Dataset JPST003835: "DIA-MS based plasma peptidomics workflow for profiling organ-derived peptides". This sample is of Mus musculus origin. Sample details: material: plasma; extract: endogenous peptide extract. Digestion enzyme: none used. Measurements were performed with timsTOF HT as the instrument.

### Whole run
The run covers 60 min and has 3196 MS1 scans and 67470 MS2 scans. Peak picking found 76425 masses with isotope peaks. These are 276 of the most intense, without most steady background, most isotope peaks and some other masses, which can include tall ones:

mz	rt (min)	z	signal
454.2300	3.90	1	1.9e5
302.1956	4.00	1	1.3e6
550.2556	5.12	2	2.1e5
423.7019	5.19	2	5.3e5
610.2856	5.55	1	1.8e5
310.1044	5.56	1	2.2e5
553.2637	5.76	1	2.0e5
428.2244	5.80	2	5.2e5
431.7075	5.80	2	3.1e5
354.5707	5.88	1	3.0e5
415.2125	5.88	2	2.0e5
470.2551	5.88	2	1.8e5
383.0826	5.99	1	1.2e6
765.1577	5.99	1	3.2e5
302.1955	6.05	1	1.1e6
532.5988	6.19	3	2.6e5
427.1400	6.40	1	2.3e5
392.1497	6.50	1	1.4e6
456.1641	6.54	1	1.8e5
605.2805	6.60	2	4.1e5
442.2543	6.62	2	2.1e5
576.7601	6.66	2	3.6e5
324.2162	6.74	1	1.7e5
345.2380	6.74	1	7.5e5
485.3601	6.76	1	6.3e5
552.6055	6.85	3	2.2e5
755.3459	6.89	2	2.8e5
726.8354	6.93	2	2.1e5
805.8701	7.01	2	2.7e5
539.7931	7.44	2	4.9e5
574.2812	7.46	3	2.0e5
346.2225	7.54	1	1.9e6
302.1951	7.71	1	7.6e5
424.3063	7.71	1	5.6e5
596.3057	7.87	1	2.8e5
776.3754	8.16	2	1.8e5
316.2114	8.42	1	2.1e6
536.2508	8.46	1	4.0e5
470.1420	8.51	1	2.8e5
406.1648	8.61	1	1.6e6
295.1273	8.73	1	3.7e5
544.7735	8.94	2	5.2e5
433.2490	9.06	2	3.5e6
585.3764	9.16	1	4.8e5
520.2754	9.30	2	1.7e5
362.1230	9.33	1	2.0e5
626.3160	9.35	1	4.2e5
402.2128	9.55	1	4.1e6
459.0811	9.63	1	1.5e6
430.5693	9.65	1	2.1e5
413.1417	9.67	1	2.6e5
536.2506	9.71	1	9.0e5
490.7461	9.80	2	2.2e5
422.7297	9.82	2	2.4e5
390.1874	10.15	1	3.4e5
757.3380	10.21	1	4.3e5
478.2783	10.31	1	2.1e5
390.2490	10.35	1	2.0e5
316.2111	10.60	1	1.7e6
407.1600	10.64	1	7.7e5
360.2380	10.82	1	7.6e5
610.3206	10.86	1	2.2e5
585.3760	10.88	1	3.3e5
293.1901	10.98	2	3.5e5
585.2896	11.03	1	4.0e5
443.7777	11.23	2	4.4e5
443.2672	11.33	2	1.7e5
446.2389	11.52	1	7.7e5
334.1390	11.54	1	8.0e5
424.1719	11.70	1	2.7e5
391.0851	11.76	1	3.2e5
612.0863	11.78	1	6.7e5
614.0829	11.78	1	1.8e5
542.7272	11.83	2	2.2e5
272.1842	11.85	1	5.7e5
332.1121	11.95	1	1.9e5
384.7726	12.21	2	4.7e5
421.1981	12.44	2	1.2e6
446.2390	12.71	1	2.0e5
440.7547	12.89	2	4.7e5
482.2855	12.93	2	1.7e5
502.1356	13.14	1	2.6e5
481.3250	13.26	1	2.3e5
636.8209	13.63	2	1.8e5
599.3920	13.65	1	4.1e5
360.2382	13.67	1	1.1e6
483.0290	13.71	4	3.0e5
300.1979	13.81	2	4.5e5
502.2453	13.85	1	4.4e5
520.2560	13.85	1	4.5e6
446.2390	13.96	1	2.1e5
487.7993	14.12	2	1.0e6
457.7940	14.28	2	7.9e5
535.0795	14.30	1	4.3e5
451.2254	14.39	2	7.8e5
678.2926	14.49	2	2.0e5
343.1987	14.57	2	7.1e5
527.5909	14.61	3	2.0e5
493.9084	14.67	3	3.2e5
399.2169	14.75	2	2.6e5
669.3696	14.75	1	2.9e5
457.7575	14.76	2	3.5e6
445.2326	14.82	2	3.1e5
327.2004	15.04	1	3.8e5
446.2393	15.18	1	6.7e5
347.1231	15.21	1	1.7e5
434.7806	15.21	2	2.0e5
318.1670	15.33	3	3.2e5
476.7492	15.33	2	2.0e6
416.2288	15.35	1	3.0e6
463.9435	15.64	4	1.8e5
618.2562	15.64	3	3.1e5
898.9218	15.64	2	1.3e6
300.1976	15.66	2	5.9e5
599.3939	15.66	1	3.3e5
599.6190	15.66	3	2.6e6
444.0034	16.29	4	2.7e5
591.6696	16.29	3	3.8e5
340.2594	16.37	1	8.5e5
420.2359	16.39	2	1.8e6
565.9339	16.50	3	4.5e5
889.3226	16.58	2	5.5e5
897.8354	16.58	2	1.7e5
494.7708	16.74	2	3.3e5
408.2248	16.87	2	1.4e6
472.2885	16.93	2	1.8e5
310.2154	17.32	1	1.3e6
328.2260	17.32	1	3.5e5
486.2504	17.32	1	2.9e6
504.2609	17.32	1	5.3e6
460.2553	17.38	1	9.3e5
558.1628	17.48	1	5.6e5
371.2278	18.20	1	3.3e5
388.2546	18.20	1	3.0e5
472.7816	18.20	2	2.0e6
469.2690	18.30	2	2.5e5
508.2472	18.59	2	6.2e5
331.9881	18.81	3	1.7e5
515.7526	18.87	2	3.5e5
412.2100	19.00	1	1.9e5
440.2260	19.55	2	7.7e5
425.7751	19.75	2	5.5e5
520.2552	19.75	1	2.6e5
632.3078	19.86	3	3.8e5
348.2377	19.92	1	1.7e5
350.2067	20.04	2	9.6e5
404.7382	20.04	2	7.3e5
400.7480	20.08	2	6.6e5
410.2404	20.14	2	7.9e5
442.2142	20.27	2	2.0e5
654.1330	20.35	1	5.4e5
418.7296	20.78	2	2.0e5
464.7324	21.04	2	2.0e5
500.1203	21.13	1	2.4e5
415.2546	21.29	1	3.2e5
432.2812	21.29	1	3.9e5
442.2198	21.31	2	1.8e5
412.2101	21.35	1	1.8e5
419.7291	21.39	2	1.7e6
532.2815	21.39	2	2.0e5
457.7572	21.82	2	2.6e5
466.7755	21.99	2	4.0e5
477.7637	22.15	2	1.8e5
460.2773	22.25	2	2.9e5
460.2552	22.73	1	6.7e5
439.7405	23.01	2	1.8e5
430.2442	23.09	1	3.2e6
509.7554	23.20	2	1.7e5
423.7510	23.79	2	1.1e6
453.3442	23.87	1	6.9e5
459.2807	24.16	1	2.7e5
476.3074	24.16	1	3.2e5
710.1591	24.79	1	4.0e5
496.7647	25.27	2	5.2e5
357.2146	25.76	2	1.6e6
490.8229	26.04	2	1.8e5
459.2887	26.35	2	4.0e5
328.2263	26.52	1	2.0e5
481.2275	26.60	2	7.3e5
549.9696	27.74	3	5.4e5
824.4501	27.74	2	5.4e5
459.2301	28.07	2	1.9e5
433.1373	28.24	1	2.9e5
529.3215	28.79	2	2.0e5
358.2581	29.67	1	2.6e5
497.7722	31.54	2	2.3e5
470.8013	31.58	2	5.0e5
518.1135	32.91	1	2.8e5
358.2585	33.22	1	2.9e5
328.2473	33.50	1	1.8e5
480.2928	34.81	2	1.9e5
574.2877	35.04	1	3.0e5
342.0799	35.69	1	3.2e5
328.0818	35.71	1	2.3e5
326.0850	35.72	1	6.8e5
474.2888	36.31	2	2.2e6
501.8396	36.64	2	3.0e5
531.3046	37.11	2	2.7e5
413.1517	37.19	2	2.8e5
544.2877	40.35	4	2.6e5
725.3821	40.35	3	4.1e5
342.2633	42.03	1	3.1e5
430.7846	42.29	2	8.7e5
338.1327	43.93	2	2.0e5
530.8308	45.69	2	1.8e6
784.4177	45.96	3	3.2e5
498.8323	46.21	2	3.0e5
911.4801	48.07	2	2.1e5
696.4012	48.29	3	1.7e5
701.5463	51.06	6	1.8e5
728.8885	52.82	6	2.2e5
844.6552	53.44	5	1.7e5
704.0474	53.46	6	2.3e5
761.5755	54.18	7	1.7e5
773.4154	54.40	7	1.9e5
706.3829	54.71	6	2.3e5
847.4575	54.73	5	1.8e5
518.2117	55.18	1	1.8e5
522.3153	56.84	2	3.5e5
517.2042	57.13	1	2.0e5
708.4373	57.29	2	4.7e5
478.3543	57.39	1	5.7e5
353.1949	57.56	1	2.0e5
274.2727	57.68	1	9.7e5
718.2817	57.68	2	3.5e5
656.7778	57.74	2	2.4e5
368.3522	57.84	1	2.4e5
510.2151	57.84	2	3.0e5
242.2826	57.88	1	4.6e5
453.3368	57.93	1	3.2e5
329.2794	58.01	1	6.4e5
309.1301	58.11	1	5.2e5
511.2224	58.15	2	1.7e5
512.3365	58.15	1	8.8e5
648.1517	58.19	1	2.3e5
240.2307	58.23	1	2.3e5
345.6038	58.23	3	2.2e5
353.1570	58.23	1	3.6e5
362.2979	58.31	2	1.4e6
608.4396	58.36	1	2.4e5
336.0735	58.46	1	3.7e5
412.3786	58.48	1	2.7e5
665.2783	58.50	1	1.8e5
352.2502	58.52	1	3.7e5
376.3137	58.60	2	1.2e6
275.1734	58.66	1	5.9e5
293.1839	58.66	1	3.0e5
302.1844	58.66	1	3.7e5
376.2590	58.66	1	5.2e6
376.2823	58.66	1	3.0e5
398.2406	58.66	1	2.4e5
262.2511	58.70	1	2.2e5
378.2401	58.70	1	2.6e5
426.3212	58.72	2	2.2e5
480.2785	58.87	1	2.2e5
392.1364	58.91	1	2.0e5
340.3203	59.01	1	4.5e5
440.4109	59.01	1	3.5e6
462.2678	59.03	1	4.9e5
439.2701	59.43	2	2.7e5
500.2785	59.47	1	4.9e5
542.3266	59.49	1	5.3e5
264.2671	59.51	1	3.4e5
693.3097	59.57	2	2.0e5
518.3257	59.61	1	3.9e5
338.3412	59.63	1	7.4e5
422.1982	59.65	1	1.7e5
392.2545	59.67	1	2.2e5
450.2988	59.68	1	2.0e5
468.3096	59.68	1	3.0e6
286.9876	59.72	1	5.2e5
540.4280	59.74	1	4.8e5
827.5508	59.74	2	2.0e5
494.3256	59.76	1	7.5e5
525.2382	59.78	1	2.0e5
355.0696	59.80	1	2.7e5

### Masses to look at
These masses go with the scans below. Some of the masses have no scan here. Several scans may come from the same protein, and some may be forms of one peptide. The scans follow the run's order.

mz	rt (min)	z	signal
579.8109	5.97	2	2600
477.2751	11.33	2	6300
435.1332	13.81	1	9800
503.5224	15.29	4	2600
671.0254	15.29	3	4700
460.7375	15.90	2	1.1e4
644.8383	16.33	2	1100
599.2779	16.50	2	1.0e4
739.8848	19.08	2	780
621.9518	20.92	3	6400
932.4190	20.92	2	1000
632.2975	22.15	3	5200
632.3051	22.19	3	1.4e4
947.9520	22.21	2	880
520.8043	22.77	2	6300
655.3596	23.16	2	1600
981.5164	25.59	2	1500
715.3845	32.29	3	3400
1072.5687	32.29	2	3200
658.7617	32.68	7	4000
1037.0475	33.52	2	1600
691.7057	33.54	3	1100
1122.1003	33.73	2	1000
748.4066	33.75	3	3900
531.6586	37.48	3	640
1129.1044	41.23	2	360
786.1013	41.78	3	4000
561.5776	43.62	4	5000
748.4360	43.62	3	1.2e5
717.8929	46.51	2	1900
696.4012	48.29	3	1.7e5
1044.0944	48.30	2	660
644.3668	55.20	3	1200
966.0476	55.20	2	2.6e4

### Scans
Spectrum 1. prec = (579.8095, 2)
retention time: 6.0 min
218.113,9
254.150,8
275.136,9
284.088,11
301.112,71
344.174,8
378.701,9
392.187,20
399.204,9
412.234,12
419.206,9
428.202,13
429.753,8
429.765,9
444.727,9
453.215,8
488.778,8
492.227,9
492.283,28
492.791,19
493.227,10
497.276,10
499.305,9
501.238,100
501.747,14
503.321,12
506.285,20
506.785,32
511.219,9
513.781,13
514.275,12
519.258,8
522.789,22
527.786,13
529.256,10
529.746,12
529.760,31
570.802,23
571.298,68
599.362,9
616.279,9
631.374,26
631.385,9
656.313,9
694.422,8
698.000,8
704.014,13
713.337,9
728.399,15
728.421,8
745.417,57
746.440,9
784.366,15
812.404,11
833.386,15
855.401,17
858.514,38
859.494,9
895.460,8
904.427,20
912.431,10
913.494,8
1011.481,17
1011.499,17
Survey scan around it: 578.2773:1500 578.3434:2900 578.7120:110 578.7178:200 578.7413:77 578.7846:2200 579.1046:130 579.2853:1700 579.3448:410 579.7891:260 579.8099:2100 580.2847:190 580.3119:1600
Leading candidate: NGEINGAKKVE
Probability correct: 99%
Annotated peaks: 284.088: b_3-NH3+, 301.112: b_3+, 429.753: y_8++, 497.276: b_10-H2O++, 503.321: y_4+, 506.285: b_10++, 511.219: b_5-NH3+, 513.781: y_10-H2O++, 514.275: y_10-NH3++, 522.789: y_10++, 570.802: parent-H2O++, 571.298: parent-NH3++, 631.374: y_6+, 656.313: b_7+, 728.399: y_7-NH3+, 745.417: y_7+, 858.514: y_8+, 895.460: b_9-NH3+

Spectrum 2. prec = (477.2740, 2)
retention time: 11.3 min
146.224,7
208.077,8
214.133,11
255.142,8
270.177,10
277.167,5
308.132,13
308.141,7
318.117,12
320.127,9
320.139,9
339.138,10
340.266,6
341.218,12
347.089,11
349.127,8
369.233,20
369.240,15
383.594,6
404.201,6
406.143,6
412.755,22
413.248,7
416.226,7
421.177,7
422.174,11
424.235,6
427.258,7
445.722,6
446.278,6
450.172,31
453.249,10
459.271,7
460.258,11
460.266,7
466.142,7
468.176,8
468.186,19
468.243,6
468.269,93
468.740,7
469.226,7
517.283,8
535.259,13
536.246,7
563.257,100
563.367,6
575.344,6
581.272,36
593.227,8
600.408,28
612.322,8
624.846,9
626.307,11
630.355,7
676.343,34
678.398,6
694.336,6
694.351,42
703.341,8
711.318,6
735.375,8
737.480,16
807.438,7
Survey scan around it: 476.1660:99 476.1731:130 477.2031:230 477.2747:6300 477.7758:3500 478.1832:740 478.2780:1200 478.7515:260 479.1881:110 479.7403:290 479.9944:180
Leading candidate: ESHNIILK
Probability correct: 99%
Annotated peaks: 341.218: internal NII, 369.240: y_6++, 412.755: y_7++, 450.172: b_4-H2O+, 468.186: b_4+, 468.269: parent-H2O++, 563.257: b_5-H2O+, 581.272: b_5+, 600.408: y_5+, 676.343: b_6-H2O+, 694.351: b_6+, 737.480: y_6+, 807.438: b_7+

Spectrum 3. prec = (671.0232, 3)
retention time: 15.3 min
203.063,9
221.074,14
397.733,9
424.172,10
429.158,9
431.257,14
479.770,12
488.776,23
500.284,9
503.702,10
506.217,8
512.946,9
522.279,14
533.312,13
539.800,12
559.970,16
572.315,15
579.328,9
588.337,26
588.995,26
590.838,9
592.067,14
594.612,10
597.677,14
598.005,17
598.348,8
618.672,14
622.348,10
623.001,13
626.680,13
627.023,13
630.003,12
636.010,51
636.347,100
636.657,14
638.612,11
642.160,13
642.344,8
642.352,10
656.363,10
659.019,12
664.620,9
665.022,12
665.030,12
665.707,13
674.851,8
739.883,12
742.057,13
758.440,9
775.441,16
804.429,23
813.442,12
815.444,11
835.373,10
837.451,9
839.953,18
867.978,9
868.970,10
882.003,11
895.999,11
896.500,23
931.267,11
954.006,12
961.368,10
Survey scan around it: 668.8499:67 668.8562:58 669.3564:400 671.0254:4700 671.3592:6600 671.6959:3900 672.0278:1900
Leading candidate: FEKKSLKDTTEKELLDS
Probability correct: 90%
Annotated peaks: 221.074: y_2+, 479.770: b_8-H2O++, 488.776: b_8++, 533.312: b_4+, 665.022: parent-H2O+++, 739.883: y_13++, 867.978: y_15++, 895.999: b_15++, 896.500: b_15++ isotope

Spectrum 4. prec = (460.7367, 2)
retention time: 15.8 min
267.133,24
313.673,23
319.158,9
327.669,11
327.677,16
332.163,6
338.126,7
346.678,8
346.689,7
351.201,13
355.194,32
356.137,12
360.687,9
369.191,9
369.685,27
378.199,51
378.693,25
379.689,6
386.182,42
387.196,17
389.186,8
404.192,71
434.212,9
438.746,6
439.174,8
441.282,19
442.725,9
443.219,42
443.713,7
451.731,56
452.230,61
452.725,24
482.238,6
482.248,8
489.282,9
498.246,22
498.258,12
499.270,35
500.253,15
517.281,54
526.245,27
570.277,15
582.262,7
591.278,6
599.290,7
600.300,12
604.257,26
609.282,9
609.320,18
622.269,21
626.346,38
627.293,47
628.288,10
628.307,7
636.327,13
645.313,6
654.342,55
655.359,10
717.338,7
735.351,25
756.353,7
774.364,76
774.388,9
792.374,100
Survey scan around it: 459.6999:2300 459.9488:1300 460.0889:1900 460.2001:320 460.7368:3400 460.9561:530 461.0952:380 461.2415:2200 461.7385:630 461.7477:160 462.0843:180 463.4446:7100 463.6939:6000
Leading candidate: KGLSMHTF
Probability correct: 99%
Annotated peaks: 267.133: y_2+, 319.158: b_6-NH3++, 327.669: b_6++, 332.163: internal LSM, 338.126: internal SMH-H2O, 356.137: internal SMH, 369.191: b_7-H2O++, 369.685: b_7-NH3++, 378.199: b_7++, 386.182: y_3-H2O+, 389.186: internal GLSM, 404.192: y_3+, 451.731: parent-H2O++, 452.230: parent-NH3++, 499.270: b_5-H2O+, 500.253: b_5-NH3+, 517.281: b_5+, 604.257: y_5-H2O+, 622.269: y_5+, 626.346: a_6+, 636.327: b_6-H2O+, 654.342: b_6+, 717.338: y_6-H2O+, 735.351: y_6+, 774.364: y_7-H2O+, 792.374: y_7+

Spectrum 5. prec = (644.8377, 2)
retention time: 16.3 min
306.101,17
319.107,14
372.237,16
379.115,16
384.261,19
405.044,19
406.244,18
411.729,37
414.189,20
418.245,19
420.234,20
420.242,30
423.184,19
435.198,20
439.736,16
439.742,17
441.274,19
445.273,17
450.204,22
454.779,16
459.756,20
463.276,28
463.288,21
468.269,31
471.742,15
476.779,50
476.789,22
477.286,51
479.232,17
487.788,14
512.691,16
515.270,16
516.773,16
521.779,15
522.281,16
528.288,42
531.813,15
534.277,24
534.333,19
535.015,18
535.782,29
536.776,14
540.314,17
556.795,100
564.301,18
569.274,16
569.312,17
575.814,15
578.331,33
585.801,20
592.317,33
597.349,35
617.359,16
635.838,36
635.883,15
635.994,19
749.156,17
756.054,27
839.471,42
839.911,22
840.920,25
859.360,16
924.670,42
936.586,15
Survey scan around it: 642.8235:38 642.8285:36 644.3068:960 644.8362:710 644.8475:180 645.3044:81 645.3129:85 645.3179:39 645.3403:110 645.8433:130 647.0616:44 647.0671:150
Leading candidate: RKSPQELLCGAS
Probability correct: 99%
Annotated peaks: 319.107: y_4-H2O+, 372.237: b_3+, 411.729: b_7-NH3++, 420.242: b_7++, 450.204: y_5+, 468.269: b_8-NH3++, 476.779: b_8++, 528.288: b_9++, 556.795: b_10++, 592.317: b_11++, 597.349: b_5+, 635.838: parent-H2O++, 839.471: b_7+

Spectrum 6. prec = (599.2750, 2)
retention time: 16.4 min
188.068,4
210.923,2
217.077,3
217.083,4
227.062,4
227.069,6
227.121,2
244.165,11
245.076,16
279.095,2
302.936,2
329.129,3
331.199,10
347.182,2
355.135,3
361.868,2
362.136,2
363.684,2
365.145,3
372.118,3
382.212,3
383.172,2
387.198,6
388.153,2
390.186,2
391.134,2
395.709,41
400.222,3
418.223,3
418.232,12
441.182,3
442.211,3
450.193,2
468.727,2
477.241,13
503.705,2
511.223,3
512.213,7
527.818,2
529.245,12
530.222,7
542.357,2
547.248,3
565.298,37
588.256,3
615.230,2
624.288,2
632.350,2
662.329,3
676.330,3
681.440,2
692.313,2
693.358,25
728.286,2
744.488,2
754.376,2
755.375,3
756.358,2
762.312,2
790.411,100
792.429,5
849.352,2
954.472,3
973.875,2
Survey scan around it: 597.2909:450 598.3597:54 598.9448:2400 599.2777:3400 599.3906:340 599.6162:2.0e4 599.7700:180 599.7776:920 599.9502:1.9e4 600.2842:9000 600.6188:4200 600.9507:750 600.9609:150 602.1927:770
Leading candidate: EDYPQFSSPK
Probability correct: 99%
Annotated peaks: 217.083: a_2+, 227.069: b_2-H2O+, 244.165: y_2+, 245.076: b_2+, 279.095: internal DY, 331.199: y_3+, 347.182: y_6++, 387.198: y_7-NH3++, 395.709: y_7++, 400.222: y_4-H2O+, 418.232: y_4+, 468.727: y_8-NH3++, 477.241: y_8++, 547.248: internal PQFSS, 565.298: y_5+, 676.330: y_6-NH3+, 693.358: y_6+, 762.312: b_6-H2O+, 790.411: y_7+

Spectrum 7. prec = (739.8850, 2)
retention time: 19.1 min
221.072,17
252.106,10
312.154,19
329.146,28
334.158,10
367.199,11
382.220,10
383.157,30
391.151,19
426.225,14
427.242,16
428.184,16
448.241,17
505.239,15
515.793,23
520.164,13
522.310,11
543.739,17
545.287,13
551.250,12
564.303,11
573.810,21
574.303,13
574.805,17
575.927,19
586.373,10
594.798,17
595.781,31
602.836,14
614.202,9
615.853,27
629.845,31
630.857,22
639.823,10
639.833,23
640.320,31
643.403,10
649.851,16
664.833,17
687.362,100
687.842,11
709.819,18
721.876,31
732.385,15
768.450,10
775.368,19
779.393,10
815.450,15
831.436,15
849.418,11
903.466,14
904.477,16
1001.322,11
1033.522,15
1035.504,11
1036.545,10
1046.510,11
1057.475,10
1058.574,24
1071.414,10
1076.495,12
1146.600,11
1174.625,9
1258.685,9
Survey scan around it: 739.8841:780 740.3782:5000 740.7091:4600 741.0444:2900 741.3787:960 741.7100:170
Leading candidate: SLKDTTEKELLDS
Probability correct: 99%
Annotated peaks: 221.072: y_2+, 334.158: y_3+, 426.225: b_4-H2O+, 545.287: b_5+, 564.303: b_10-H2O++, 629.845: b_11++, 639.823: y_11++, 687.362: b_12++, 687.842: y_12-NH3++, 775.368: b_7+, 903.466: b_8+, 904.477: b_8+ isotope, 1035.504: y_9+, 1258.685: b_11+

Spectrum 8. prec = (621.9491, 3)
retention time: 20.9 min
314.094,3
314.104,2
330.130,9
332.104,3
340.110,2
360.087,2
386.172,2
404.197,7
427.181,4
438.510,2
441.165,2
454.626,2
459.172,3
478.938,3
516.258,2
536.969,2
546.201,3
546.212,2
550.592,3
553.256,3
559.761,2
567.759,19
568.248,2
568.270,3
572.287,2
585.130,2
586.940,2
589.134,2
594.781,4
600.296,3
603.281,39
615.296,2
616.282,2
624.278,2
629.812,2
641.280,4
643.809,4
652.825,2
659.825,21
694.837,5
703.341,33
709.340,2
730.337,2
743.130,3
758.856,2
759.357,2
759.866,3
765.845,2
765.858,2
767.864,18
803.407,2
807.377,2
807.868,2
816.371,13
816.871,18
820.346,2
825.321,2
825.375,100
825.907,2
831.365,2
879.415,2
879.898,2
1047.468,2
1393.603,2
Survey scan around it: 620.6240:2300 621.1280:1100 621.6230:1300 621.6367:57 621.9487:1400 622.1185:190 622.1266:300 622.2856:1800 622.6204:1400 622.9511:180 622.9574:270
Leading candidate: DVDESIAGRTTDAEFHT
Probability correct: 99%
Annotated peaks: 330.130: b_3+, 404.197: y_3+, 441.165: b_4-H2O+, 459.172: b_4+, 546.201: b_5+, 567.759: y_10++, 603.281: y_11++, 616.282: parent-NH3+++, 641.280: b_6-H2O+, 659.825: y_12++, 694.837: y_13-NH3++, 703.341: y_13++, 730.337: b_7+, 758.856: y_14-H2O++, 759.357: y_14-NH3++, 767.864: y_14++, 816.371: y_15-H2O++, 816.871: y_15-NH3++, 820.346: y_7+, 825.375: y_15++

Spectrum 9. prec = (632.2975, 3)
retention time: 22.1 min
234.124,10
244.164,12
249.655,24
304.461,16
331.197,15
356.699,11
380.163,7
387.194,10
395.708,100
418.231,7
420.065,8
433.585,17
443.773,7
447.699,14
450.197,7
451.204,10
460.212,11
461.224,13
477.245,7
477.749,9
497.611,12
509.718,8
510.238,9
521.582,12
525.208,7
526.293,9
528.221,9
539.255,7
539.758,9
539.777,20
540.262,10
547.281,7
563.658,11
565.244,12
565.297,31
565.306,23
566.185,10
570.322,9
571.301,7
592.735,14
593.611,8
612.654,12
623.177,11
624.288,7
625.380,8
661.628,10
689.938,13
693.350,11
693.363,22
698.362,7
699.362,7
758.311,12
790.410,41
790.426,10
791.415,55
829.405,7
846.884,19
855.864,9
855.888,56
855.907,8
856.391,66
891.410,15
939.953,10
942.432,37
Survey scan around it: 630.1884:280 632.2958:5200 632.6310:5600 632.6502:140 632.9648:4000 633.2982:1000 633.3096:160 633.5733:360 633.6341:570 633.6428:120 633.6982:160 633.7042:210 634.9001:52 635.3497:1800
Compared with scan 6, the neutral mass is about 697.34 Da heavier. The peaks in common include scan 6's y_2+, y_3+, y_4+, y_5+, y_6+, y_7+, y_7++ and y_8++. Shifted by that mass: that scan's b_2+ to 942.432 (b_8+ here).
Leading candidate: LAPRMEEDYPQFSSPK
Probability correct: 90%
Annotated peaks: 244.164: y_2+, 331.197: y_3+, 387.194: y_7-NH3++, 395.708: y_7++, 418.231: y_4+, 450.197: internal QFSS, 477.245: y_8++, 547.281: y_5-H2O+, 565.297: y_5+, 693.363: y_6+, 698.362: b_6+, 758.311: internal PRMEED, 790.410: y_7+, 846.884: y_14-H2O++, 855.888: y_14++, 856.391: y_14++ isotope, 891.410: y_15++, 942.432: b_8+

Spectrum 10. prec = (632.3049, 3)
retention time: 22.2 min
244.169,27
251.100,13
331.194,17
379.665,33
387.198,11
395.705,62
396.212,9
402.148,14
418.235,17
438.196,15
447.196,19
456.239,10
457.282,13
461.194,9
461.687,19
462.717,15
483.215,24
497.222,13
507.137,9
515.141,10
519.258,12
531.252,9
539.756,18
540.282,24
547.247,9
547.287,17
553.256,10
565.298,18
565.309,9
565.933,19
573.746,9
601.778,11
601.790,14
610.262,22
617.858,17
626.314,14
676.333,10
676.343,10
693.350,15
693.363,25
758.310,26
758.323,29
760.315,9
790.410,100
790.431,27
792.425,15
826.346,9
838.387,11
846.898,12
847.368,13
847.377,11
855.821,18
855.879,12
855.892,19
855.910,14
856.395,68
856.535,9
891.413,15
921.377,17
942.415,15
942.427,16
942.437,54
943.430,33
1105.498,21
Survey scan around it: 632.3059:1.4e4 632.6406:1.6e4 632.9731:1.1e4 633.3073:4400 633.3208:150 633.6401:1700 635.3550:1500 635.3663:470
The same precursor as scan 9 and at about the same time. Recurring here: that scan's y_3+, y_4+, y_5+, y_6+, y_7+, y_7++, y_14++ and y_15++.
Leading candidate: LAPRMEEDYPQFSSPK
Probability correct: 99%
Annotated peaks: 244.169: y_2+, 331.194: y_3+, 387.198: y_7-NH3++, 395.705: y_7++, 418.235: y_4+, 456.239: internal APRM, 462.717: b_8-H2O++, 547.247: internal PQFSS, 547.287: y_5-H2O+, 553.256: b_9++, 565.298: y_5+, 601.778: b_10++, 676.333: y_6-NH3+, 693.350: y_6+, 758.310: internal PRMEED, 790.410: y_7+, 846.898: y_14-H2O++, 847.377: y_14-NH3++, 855.892: y_14++, 891.413: y_15++, 942.437: b_8+, 1105.498: b_9+

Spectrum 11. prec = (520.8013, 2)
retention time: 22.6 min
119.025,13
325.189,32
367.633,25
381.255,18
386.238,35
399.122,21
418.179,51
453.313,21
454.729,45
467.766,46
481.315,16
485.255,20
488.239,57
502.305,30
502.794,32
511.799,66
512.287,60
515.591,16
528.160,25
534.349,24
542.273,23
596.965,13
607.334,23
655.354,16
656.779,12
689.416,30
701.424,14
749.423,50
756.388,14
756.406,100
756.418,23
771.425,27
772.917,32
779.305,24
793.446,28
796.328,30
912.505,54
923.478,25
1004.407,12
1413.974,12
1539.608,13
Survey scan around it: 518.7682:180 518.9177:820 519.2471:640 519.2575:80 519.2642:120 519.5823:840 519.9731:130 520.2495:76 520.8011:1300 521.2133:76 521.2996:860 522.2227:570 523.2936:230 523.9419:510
Leading candidate: KGVTLGFRY
Probability correct: 99%
Annotated peaks: 386.238: b_4+, 481.315: b_5-H2O+, 485.255: y_3+, 511.799: parent-H2O++, 512.287: parent-NH3++, 542.273: y_4+, 655.354: y_5+, 756.406: y_6+, 912.505: y_8+

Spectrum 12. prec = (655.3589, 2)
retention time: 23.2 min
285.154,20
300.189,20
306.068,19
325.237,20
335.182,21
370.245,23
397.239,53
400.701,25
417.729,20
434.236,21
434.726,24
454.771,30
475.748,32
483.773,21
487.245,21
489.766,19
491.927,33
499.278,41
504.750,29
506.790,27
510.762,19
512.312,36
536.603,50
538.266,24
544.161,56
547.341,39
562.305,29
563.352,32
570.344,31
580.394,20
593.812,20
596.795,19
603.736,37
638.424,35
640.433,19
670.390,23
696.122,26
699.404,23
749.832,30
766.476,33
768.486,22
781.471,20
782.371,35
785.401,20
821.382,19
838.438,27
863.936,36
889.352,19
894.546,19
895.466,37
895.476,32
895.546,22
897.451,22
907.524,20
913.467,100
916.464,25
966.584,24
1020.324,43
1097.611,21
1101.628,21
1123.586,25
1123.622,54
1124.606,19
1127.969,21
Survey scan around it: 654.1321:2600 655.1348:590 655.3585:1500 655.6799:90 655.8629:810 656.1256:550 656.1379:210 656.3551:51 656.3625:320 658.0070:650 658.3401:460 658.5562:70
Leading candidate: SEQAQQKLPLPA
Probability correct: 98%
Annotated peaks: 300.189: y_3+, 370.245: internal QKL, 397.239: y_4+, 400.701: b_7++, 562.305: b_10++, 638.424: y_6+, 766.476: y_7+, 782.371: b_7-H2O+, 894.546: y_8+, 895.466: b_8-H2O+, 913.467: b_8+, 1123.622: b_10+

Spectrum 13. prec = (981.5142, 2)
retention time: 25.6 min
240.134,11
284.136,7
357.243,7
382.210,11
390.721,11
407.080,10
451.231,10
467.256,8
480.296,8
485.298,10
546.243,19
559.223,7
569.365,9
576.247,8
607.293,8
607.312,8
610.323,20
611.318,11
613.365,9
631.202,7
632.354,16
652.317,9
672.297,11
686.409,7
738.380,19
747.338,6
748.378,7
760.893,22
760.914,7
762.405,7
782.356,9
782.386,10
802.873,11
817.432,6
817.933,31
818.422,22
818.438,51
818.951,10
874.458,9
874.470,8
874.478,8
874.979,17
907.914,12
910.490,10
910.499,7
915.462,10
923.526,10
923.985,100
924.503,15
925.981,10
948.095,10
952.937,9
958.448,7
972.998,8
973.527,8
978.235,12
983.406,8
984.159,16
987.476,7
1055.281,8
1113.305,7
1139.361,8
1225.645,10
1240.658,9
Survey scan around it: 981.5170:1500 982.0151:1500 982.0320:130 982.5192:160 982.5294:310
Leading candidate: VDLPGQQPVSEQAQQKLP
Probability correct: 90%
Annotated peaks: 357.243: y_3+, 610.323: b_6+, 613.365: y_5+, 738.380: b_7+, 760.893: y_14-NH3++, 817.432: b_8-H2O+, 817.933: y_15++, 818.438: y_15++ isotope, 874.470: y_16++, 874.979: y_16++ isotope, 915.462: b_17-NH3++, 923.985: b_17++, 972.998: parent-NH3++

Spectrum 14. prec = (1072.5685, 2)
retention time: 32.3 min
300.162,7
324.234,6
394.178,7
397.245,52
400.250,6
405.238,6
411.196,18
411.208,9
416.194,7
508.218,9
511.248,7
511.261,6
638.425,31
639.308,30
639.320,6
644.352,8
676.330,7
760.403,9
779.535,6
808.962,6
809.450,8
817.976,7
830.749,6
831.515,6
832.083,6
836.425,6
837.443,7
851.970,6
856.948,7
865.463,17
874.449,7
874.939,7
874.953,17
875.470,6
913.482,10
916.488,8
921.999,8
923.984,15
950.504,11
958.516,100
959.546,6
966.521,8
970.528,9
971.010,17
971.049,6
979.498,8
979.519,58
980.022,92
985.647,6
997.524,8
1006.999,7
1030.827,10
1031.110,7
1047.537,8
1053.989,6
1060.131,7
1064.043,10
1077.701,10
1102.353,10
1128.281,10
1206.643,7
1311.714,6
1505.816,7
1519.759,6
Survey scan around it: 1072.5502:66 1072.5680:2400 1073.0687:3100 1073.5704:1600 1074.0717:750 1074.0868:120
Against scan 12, the neutral mass is about 834.42 Da heavier. Shared peaks include that scan's y_4+ and y_6+. Moved by the same mass, divided by the ion's charge: that scan's b_10++ to 979.519 (b_18++ here).
Leading candidate: DLPGQQPVSEQAQQKLPLPA
Probability correct: 90%
Annotated peaks: 397.245: y_4+, 411.196: internal PGQQ, 511.248: b_5+, 638.425: y_6+, 639.308: b_6+, 874.449: b_16++, 958.516: y_18++, 970.528: b_18-H2O++, 971.010: b_18-NH3++, 979.519: b_18++, 980.022: b_18++ isotope, 1064.043: parent-NH3++, 1505.816: y_14+

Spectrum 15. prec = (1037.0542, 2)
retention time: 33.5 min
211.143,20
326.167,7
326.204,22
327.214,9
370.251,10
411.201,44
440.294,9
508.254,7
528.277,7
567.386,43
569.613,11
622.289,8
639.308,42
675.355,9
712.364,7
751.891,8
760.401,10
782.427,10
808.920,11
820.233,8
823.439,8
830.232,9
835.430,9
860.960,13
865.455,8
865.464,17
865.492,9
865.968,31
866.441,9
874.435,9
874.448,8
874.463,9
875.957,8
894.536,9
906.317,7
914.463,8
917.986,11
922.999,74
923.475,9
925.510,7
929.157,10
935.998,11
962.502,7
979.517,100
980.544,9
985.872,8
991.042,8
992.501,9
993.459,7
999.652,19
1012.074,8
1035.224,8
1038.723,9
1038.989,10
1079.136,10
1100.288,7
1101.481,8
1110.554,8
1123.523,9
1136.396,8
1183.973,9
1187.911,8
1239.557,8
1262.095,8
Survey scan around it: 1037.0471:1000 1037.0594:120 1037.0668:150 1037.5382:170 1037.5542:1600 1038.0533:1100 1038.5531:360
Compared with scan 14, this peptide measures about 71.03 Da lighter. Shared peaks include scan 14's b_6+, b_16++ and b_18++. Shifted by that mass, divided by the ion's charge: scan 14's y_6+ to 567.386 (y_5+ here), y_18++ to 922.999 (y_17++ here).
Leading candidate: DLPGQQPVSEQAQQKLPLP
Probability correct: 90%
Annotated peaks: 211.143: y_2-H2O+, 326.167: b_3+, 326.204: y_3+, 567.386: y_5+, 622.289: b_6-NH3+, 639.308: b_6+, 835.430: b_8+, 865.455: b_16-H2O++, 865.464: y_16-H2O++, 865.968: y_16-NH3++, 874.448: b_16++, 874.463: y_16++, 894.536: y_8+, 914.463: b_17-NH3++, 922.999: y_17++, 979.517: b_18++

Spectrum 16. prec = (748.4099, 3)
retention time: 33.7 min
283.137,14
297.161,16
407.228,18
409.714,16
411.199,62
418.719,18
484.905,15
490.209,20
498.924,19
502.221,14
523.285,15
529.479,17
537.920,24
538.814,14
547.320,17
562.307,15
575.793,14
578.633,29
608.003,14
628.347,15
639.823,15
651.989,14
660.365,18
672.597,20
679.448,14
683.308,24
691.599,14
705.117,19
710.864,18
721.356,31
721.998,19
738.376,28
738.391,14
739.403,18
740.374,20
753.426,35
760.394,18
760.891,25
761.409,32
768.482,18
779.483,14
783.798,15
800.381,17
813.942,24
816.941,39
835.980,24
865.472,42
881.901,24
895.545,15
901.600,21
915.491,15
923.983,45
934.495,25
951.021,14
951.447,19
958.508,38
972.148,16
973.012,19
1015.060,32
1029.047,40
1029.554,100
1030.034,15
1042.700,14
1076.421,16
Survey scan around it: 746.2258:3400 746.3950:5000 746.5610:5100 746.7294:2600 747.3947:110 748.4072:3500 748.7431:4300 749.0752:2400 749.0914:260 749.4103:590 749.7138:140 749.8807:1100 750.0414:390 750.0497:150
Relative to scan 14, the neutral mass is about 99.09 Da heavier. Shared peaks include scan 14's y_18++. Shifted by that mass, divided by the ion's charge: that scan's b_16++ to 923.983 (b_17++ here), b_18++ to 1029.047 (b_19++ here).
Leading candidate: VDLPGQQPVSEQAQQKLPLPA
Probability correct: 90%
Annotated peaks: 283.137: internal PGQ, 407.228: b_4-H2O+, 411.199: internal PGQQ, 538.814: y_10-NH3++, 547.320: y_10++, 721.356: b_7-NH3+, 738.376: b_7+, 753.426: y_14++, 923.983: b_17++, 934.495: b_9+, 958.508: y_18++, 1015.060: y_19++, 1029.047: b_19++

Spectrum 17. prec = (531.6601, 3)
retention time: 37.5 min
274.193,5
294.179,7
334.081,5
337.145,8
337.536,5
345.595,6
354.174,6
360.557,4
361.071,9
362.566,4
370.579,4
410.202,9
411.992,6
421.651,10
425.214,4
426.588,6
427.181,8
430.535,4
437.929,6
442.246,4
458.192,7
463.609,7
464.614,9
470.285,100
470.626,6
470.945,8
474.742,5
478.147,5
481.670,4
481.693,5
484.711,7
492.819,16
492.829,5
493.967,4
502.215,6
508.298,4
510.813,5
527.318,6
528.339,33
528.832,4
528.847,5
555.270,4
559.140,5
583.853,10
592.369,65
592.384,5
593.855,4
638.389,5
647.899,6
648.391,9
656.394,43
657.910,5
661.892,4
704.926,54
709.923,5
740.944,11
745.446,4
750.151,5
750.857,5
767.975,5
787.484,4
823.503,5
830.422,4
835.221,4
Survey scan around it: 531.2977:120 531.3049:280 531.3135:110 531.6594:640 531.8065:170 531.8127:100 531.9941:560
Leading candidate: LAPQQALSLLQRVR
Probability correct: 99%
Annotated peaks: 274.193: y_2+, 425.214: internal APQQ, 470.285: y_12+++, 492.819: y_8++, 493.967: y_13+++, 528.339: y_9++, 583.853: y_10-NH3++, 592.369: y_10++, 656.394: y_11++, 704.926: y_12++, 709.923: b_13++

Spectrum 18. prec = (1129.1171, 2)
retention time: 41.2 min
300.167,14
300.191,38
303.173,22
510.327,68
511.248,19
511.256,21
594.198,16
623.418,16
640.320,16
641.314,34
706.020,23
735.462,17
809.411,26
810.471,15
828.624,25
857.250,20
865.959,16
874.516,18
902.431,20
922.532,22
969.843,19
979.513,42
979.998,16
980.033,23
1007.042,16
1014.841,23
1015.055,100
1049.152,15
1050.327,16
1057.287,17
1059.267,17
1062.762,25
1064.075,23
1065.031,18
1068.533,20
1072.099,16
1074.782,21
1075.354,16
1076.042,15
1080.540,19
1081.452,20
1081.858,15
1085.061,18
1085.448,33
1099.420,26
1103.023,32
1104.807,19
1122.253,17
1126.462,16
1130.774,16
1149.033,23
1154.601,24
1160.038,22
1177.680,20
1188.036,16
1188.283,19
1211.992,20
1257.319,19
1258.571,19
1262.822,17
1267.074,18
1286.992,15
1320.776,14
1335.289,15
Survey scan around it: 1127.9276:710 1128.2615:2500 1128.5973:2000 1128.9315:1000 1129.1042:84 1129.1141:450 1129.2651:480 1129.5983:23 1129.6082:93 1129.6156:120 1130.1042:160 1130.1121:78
Relative to scan 14, this peptide measures about 113.10 Da heavier. Recurring here: that scan's b_5+ and b_18++. Moved by the same mass, divided by the ion's charge: that scan's y_18++ to 1015.055 (y_19++ here).
Leading candidate: DLPGQQPVSEQAQQKLPLPAL
Probability correct: 90%
Annotated peaks: 300.191: y_3+, 510.327: y_5+, 511.248: b_5+, 623.418: y_6+, 979.513: b_18++, 1015.055: y_19++

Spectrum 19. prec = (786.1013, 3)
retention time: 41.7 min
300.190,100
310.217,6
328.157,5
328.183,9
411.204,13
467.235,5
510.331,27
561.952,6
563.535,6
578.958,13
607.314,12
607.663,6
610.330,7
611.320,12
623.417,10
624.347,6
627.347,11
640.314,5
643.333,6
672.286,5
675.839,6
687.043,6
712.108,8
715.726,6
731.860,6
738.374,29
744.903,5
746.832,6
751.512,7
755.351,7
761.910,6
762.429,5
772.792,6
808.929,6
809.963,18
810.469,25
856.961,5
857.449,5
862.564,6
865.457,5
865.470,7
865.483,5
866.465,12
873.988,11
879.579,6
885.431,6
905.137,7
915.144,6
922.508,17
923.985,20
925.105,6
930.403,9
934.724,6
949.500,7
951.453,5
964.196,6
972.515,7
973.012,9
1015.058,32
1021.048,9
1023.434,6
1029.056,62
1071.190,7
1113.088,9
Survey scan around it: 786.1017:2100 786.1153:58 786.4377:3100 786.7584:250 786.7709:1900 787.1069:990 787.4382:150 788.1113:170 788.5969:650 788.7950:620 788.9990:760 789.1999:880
Compared with scan 18, this peptide measures about 99.06 Da heavier. Shared peaks include scan 18's y_3+, y_5+, y_6+ and y_19++. Moved by the same mass, divided by the ion's charge: that scan's b_18++ to 1029.056 (b_19++ here).
Leading candidate: VDLPGQQPVSEQAQQKLPLPAL
Probability correct: 90%
Annotated peaks: 300.190: y_3+, 328.183: b_3+, 510.331: y_5+, 610.330: b_6+, 623.417: y_6+, 738.374: b_7+, 751.512: y_7+, 809.963: y_15++, 810.469: y_15++ isotope, 865.483: y_16-NH3++, 873.988: y_16++, 879.579: y_8+, 923.985: b_17++, 972.515: b_18++, 973.012: b_18++ isotope, 1015.058: y_19++, 1029.056: b_19++, 1113.088: b_21++

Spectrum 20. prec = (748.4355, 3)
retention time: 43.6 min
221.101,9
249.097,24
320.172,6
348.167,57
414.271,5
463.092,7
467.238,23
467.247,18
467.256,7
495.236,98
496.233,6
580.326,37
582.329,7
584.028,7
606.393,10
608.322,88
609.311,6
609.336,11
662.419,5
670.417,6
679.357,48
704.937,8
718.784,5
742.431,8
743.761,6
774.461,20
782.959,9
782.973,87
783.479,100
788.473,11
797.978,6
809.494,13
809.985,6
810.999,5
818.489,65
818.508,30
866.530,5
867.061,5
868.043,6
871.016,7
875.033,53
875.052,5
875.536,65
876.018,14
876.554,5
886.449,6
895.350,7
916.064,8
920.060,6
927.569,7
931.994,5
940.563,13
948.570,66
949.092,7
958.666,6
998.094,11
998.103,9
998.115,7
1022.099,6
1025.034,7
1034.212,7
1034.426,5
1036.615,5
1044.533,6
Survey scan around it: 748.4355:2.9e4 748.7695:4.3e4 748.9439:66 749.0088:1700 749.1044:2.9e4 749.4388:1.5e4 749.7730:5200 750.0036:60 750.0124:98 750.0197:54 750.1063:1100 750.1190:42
Leading candidate: [Gln->pyro-Glu]-QHVFLAPQQALSLLQRVRR
Probability correct: 90%
Annotated peaks: 221.101: a_2+, 249.097: b_2+, 320.172: a_3+, 348.167: b_3+, 414.271: y_6++, 467.238: a_4+, 495.236: b_4+, 580.326: a_5+, 606.393: y_10++, 608.322: b_5+, 670.417: y_11++, 679.357: b_6+, 742.431: parent-H2O+++, 774.461: y_13-NH3++, 782.973: y_13++, 783.479: y_13++ isotope, 809.494: y_14-H2O++, 809.985: y_14-NH3++, 818.489: y_14++, 866.530: y_15-NH3++, 875.033: y_15++, 875.536: y_15++ isotope, 886.449: b_8-H2O+, 948.570: y_16++, 998.103: y_17++

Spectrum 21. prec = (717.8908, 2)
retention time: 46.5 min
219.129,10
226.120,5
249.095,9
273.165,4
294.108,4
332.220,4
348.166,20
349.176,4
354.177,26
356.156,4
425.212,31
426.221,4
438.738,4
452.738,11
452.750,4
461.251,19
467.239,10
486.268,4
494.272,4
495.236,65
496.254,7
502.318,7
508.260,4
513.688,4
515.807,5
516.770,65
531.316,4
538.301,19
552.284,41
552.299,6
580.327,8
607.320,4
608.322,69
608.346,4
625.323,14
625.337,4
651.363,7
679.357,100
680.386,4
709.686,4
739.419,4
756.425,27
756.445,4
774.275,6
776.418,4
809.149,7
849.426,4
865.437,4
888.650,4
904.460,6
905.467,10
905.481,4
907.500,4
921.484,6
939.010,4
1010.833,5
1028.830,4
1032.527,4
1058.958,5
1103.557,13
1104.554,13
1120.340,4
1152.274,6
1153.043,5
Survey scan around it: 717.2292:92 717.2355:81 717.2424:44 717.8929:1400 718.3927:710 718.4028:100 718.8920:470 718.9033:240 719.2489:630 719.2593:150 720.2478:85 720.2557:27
Compared with scan 20, the neutral mass is about 808.52 Da lighter. Shared peaks include scan 20's b_2+, b_3+, b_4+, b_5+ and b_6+.
Leading candidate: [Gln->pyro-Glu]-QHVFLAPQQALSL
Probability correct: 99%
Annotated peaks: 226.120: internal PQ, 249.095: b_2+, 332.220: y_3+, 348.166: b_3+, 354.177: internal PQQ, 425.212: internal APQQ, 452.738: b_8++, 467.239: a_4+, 495.236: b_4+, 508.260: b_9-NH3++, 516.770: b_9++, 531.316: y_5+, 538.301: internal PQQAL, 552.284: b_10++, 580.327: a_5+, 608.322: b_5+, 651.363: a_6+, 679.357: b_6+, 756.425: y_7+, 776.418: b_7+, 904.460: b_8+, 1032.527: b_9+, 1103.557: b_10+, 1104.554: b_10+ isotope

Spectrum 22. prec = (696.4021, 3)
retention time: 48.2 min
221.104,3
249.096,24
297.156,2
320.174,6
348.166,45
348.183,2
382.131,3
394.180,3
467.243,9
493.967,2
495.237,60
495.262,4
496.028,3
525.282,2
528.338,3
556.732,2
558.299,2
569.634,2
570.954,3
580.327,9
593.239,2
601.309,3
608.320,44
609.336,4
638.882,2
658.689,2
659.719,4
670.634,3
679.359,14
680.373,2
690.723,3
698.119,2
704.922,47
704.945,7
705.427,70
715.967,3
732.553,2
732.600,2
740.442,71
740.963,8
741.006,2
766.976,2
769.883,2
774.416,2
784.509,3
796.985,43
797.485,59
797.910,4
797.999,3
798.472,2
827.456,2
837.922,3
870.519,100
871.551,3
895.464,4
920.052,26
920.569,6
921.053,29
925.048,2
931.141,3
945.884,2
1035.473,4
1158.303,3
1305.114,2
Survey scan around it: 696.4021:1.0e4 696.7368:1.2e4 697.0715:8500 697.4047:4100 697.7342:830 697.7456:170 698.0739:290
Relative to scan 20, the neutral mass is about 156.10 Da lighter. Shared peaks include that scan's b_2+, b_3+, b_4+, b_5+ and b_6+. Moved by the same mass, divided by the ion's charge: scan 20's y_10++ to 528.338 (y_9++ here), y_13++ to 704.922 (y_12++ here), y_14++ to 740.442 (y_13++ here), y_15++ to 796.985 (y_14++ here), y_16++ to 870.519 (y_15++ here).
Leading candidate: [Gln->pyro-Glu]-QHVFLAPQQALSLLQRVR
Probability correct: 90%
Annotated peaks: 221.104: a_2+, 249.096: b_2+, 297.156: internal APQ, 320.174: a_3+, 348.166: b_3+, 467.243: a_4+, 495.237: b_4+, 528.338: y_9++, 580.327: a_5+, 608.320: b_5+, 679.359: b_6+, 690.723: parent-NH3+++, 704.922: y_12++, 705.427: y_12++ isotope, 740.442: y_13++, 784.509: y_6+, 796.985: y_14++, 797.485: y_14++ isotope, 870.519: y_15++, 871.551: y_7+, 920.052: y_16++

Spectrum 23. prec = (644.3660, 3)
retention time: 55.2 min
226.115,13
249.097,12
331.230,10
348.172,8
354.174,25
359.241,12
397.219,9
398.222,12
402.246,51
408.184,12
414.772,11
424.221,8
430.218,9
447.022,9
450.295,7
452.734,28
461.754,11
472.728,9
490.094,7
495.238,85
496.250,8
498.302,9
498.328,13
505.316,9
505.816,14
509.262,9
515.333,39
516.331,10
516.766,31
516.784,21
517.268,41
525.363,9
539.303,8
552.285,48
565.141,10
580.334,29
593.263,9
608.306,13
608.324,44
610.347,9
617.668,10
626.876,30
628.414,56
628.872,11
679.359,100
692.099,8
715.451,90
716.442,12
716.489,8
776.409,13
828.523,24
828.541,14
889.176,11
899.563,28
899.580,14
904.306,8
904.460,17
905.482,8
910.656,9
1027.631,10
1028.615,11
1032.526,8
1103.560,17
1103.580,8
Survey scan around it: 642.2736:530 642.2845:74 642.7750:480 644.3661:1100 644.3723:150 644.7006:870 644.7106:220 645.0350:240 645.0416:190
Against scan 22, the neutral mass is about 156.11 Da lighter. Shared peaks include that scan's b_2+, b_3+, b_4+, b_5+ and b_6+. Shifted by that mass, divided by the ion's charge: scan 22's y_6+ to 628.414 (y_5+ here), y_7+ to 715.451 (y_6+ here), y_9++ to 450.295 (y_8++ here), y_12++ to 626.876 (y_11++ here).
Leading candidate: [Gln->pyro-Glu]-QHVFLAPQQALSLLQRV
Probability correct: 99%
Annotated peaks: 249.097: b_2+, 348.172: b_3+, 354.174: internal PQQ, 402.246: y_3+, 414.772: y_7++, 450.295: y_8++, 452.734: b_8++, 495.238: b_4+, 498.302: y_4-NH3+, 505.316: y_9-H2O++, 515.333: y_4+, 516.766: b_9++, 552.285: b_10++, 608.324: b_5+, 626.876: y_11++, 628.414: y_5+, 679.359: b_6+, 715.451: y_6+, 776.409: b_7+, 828.523: y_7+, 899.563: y_8+, 904.460: b_8+, 1027.631: y_9+, 1032.526: b_9+, 1103.560: b_10+

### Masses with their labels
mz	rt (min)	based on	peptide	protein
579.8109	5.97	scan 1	NGEINGAKKVE	Cfh
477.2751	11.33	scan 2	ESHNIILK	Cfh
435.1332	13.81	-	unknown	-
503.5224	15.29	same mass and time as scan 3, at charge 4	FEKKSLKDTTEKELLDS	F2
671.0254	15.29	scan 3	FEKKSLKDTTEKELLDS	F2
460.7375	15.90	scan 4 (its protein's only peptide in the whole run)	KGLSMHTF	Sec24b (rests on one peptide)
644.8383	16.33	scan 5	RKSPQELLCGAS	F2
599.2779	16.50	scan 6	EDYPQFSSPK	Serpinf2
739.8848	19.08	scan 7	SLKDTTEKELLDS	F2
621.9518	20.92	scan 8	DVDESIAGRTTDAEFHT	F2
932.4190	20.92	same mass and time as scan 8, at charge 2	DVDESIAGRTTDAEFHT	F2
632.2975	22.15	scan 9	LAPRMEEDYPQFSSPK	Serpinf2
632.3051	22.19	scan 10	LAPRMEEDYPQFSSPK	Serpinf2
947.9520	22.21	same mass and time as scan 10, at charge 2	LAPRMEEDYPQFSSPK	Serpinf2
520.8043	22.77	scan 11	KGVTLGFRY	Rpl9
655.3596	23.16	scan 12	SEQAQQKLPLPA	Serpinf2
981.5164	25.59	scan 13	VDLPGQQPVSEQAQQKLP	Serpinf2
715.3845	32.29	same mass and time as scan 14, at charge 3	DLPGQQPVSEQAQQKLPLPA	Serpinf2
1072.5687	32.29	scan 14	DLPGQQPVSEQAQQKLPLPA	Serpinf2
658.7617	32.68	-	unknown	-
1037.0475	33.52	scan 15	DLPGQQPVSEQAQQKLPLP	Serpinf2
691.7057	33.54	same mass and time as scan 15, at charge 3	DLPGQQPVSEQAQQKLPLP	Serpinf2
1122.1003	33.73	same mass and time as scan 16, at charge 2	VDLPGQQPVSEQAQQKLPLPA	Serpinf2
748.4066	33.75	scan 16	VDLPGQQPVSEQAQQKLPLPA	Serpinf2
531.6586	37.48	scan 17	LAPQQALSLLQRVR	F2
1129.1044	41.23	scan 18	DLPGQQPVSEQAQQKLPLPAL	Serpinf2
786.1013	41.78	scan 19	VDLPGQQPVSEQAQQKLPLPAL	Serpinf2
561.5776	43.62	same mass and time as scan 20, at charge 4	[Gln->pyro-Glu]-QHVFLAPQQALSLLQRVRR	F2
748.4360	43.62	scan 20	[Gln->pyro-Glu]-QHVFLAPQQALSLLQRVRR	F2
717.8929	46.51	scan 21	[Gln->pyro-Glu]-QHVFLAPQQALSL	F2
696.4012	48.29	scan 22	[Gln->pyro-Glu]-QHVFLAPQQALSLLQRVR	F2
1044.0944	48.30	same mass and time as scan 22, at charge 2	[Gln->pyro-Glu]-QHVFLAPQQALSLLQRVR	F2
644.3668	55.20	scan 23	[Gln->pyro-Glu]-QHVFLAPQQALSLLQRV	F2
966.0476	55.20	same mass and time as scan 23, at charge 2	[Gln->pyro-Glu]-QHVFLAPQQALSLLQRV	F2

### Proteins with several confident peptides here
- Scans 1 and 2: 2 peptides of Complement factor H (Cfh, P06909). These scans cover residues 637-647 and 1180-1187 of its 1234 residues.
- Scans 3, 5, 7, 8, 17, 20, 21, 22 and 23: 9 peptides of Prothrombin (F2, P19221). These scans cover residues 25-43, 303-319, 339-355 and 380-391 of its 618 residues.
- Scans 6, 9, 10, 12, 13, 14, 15, 16, 18 and 19: 9 peptides of Alpha-2-antiplasmin (Serpinf2, Q61247). These scans cover residues 28-49 and 476-491 of its 491 residues.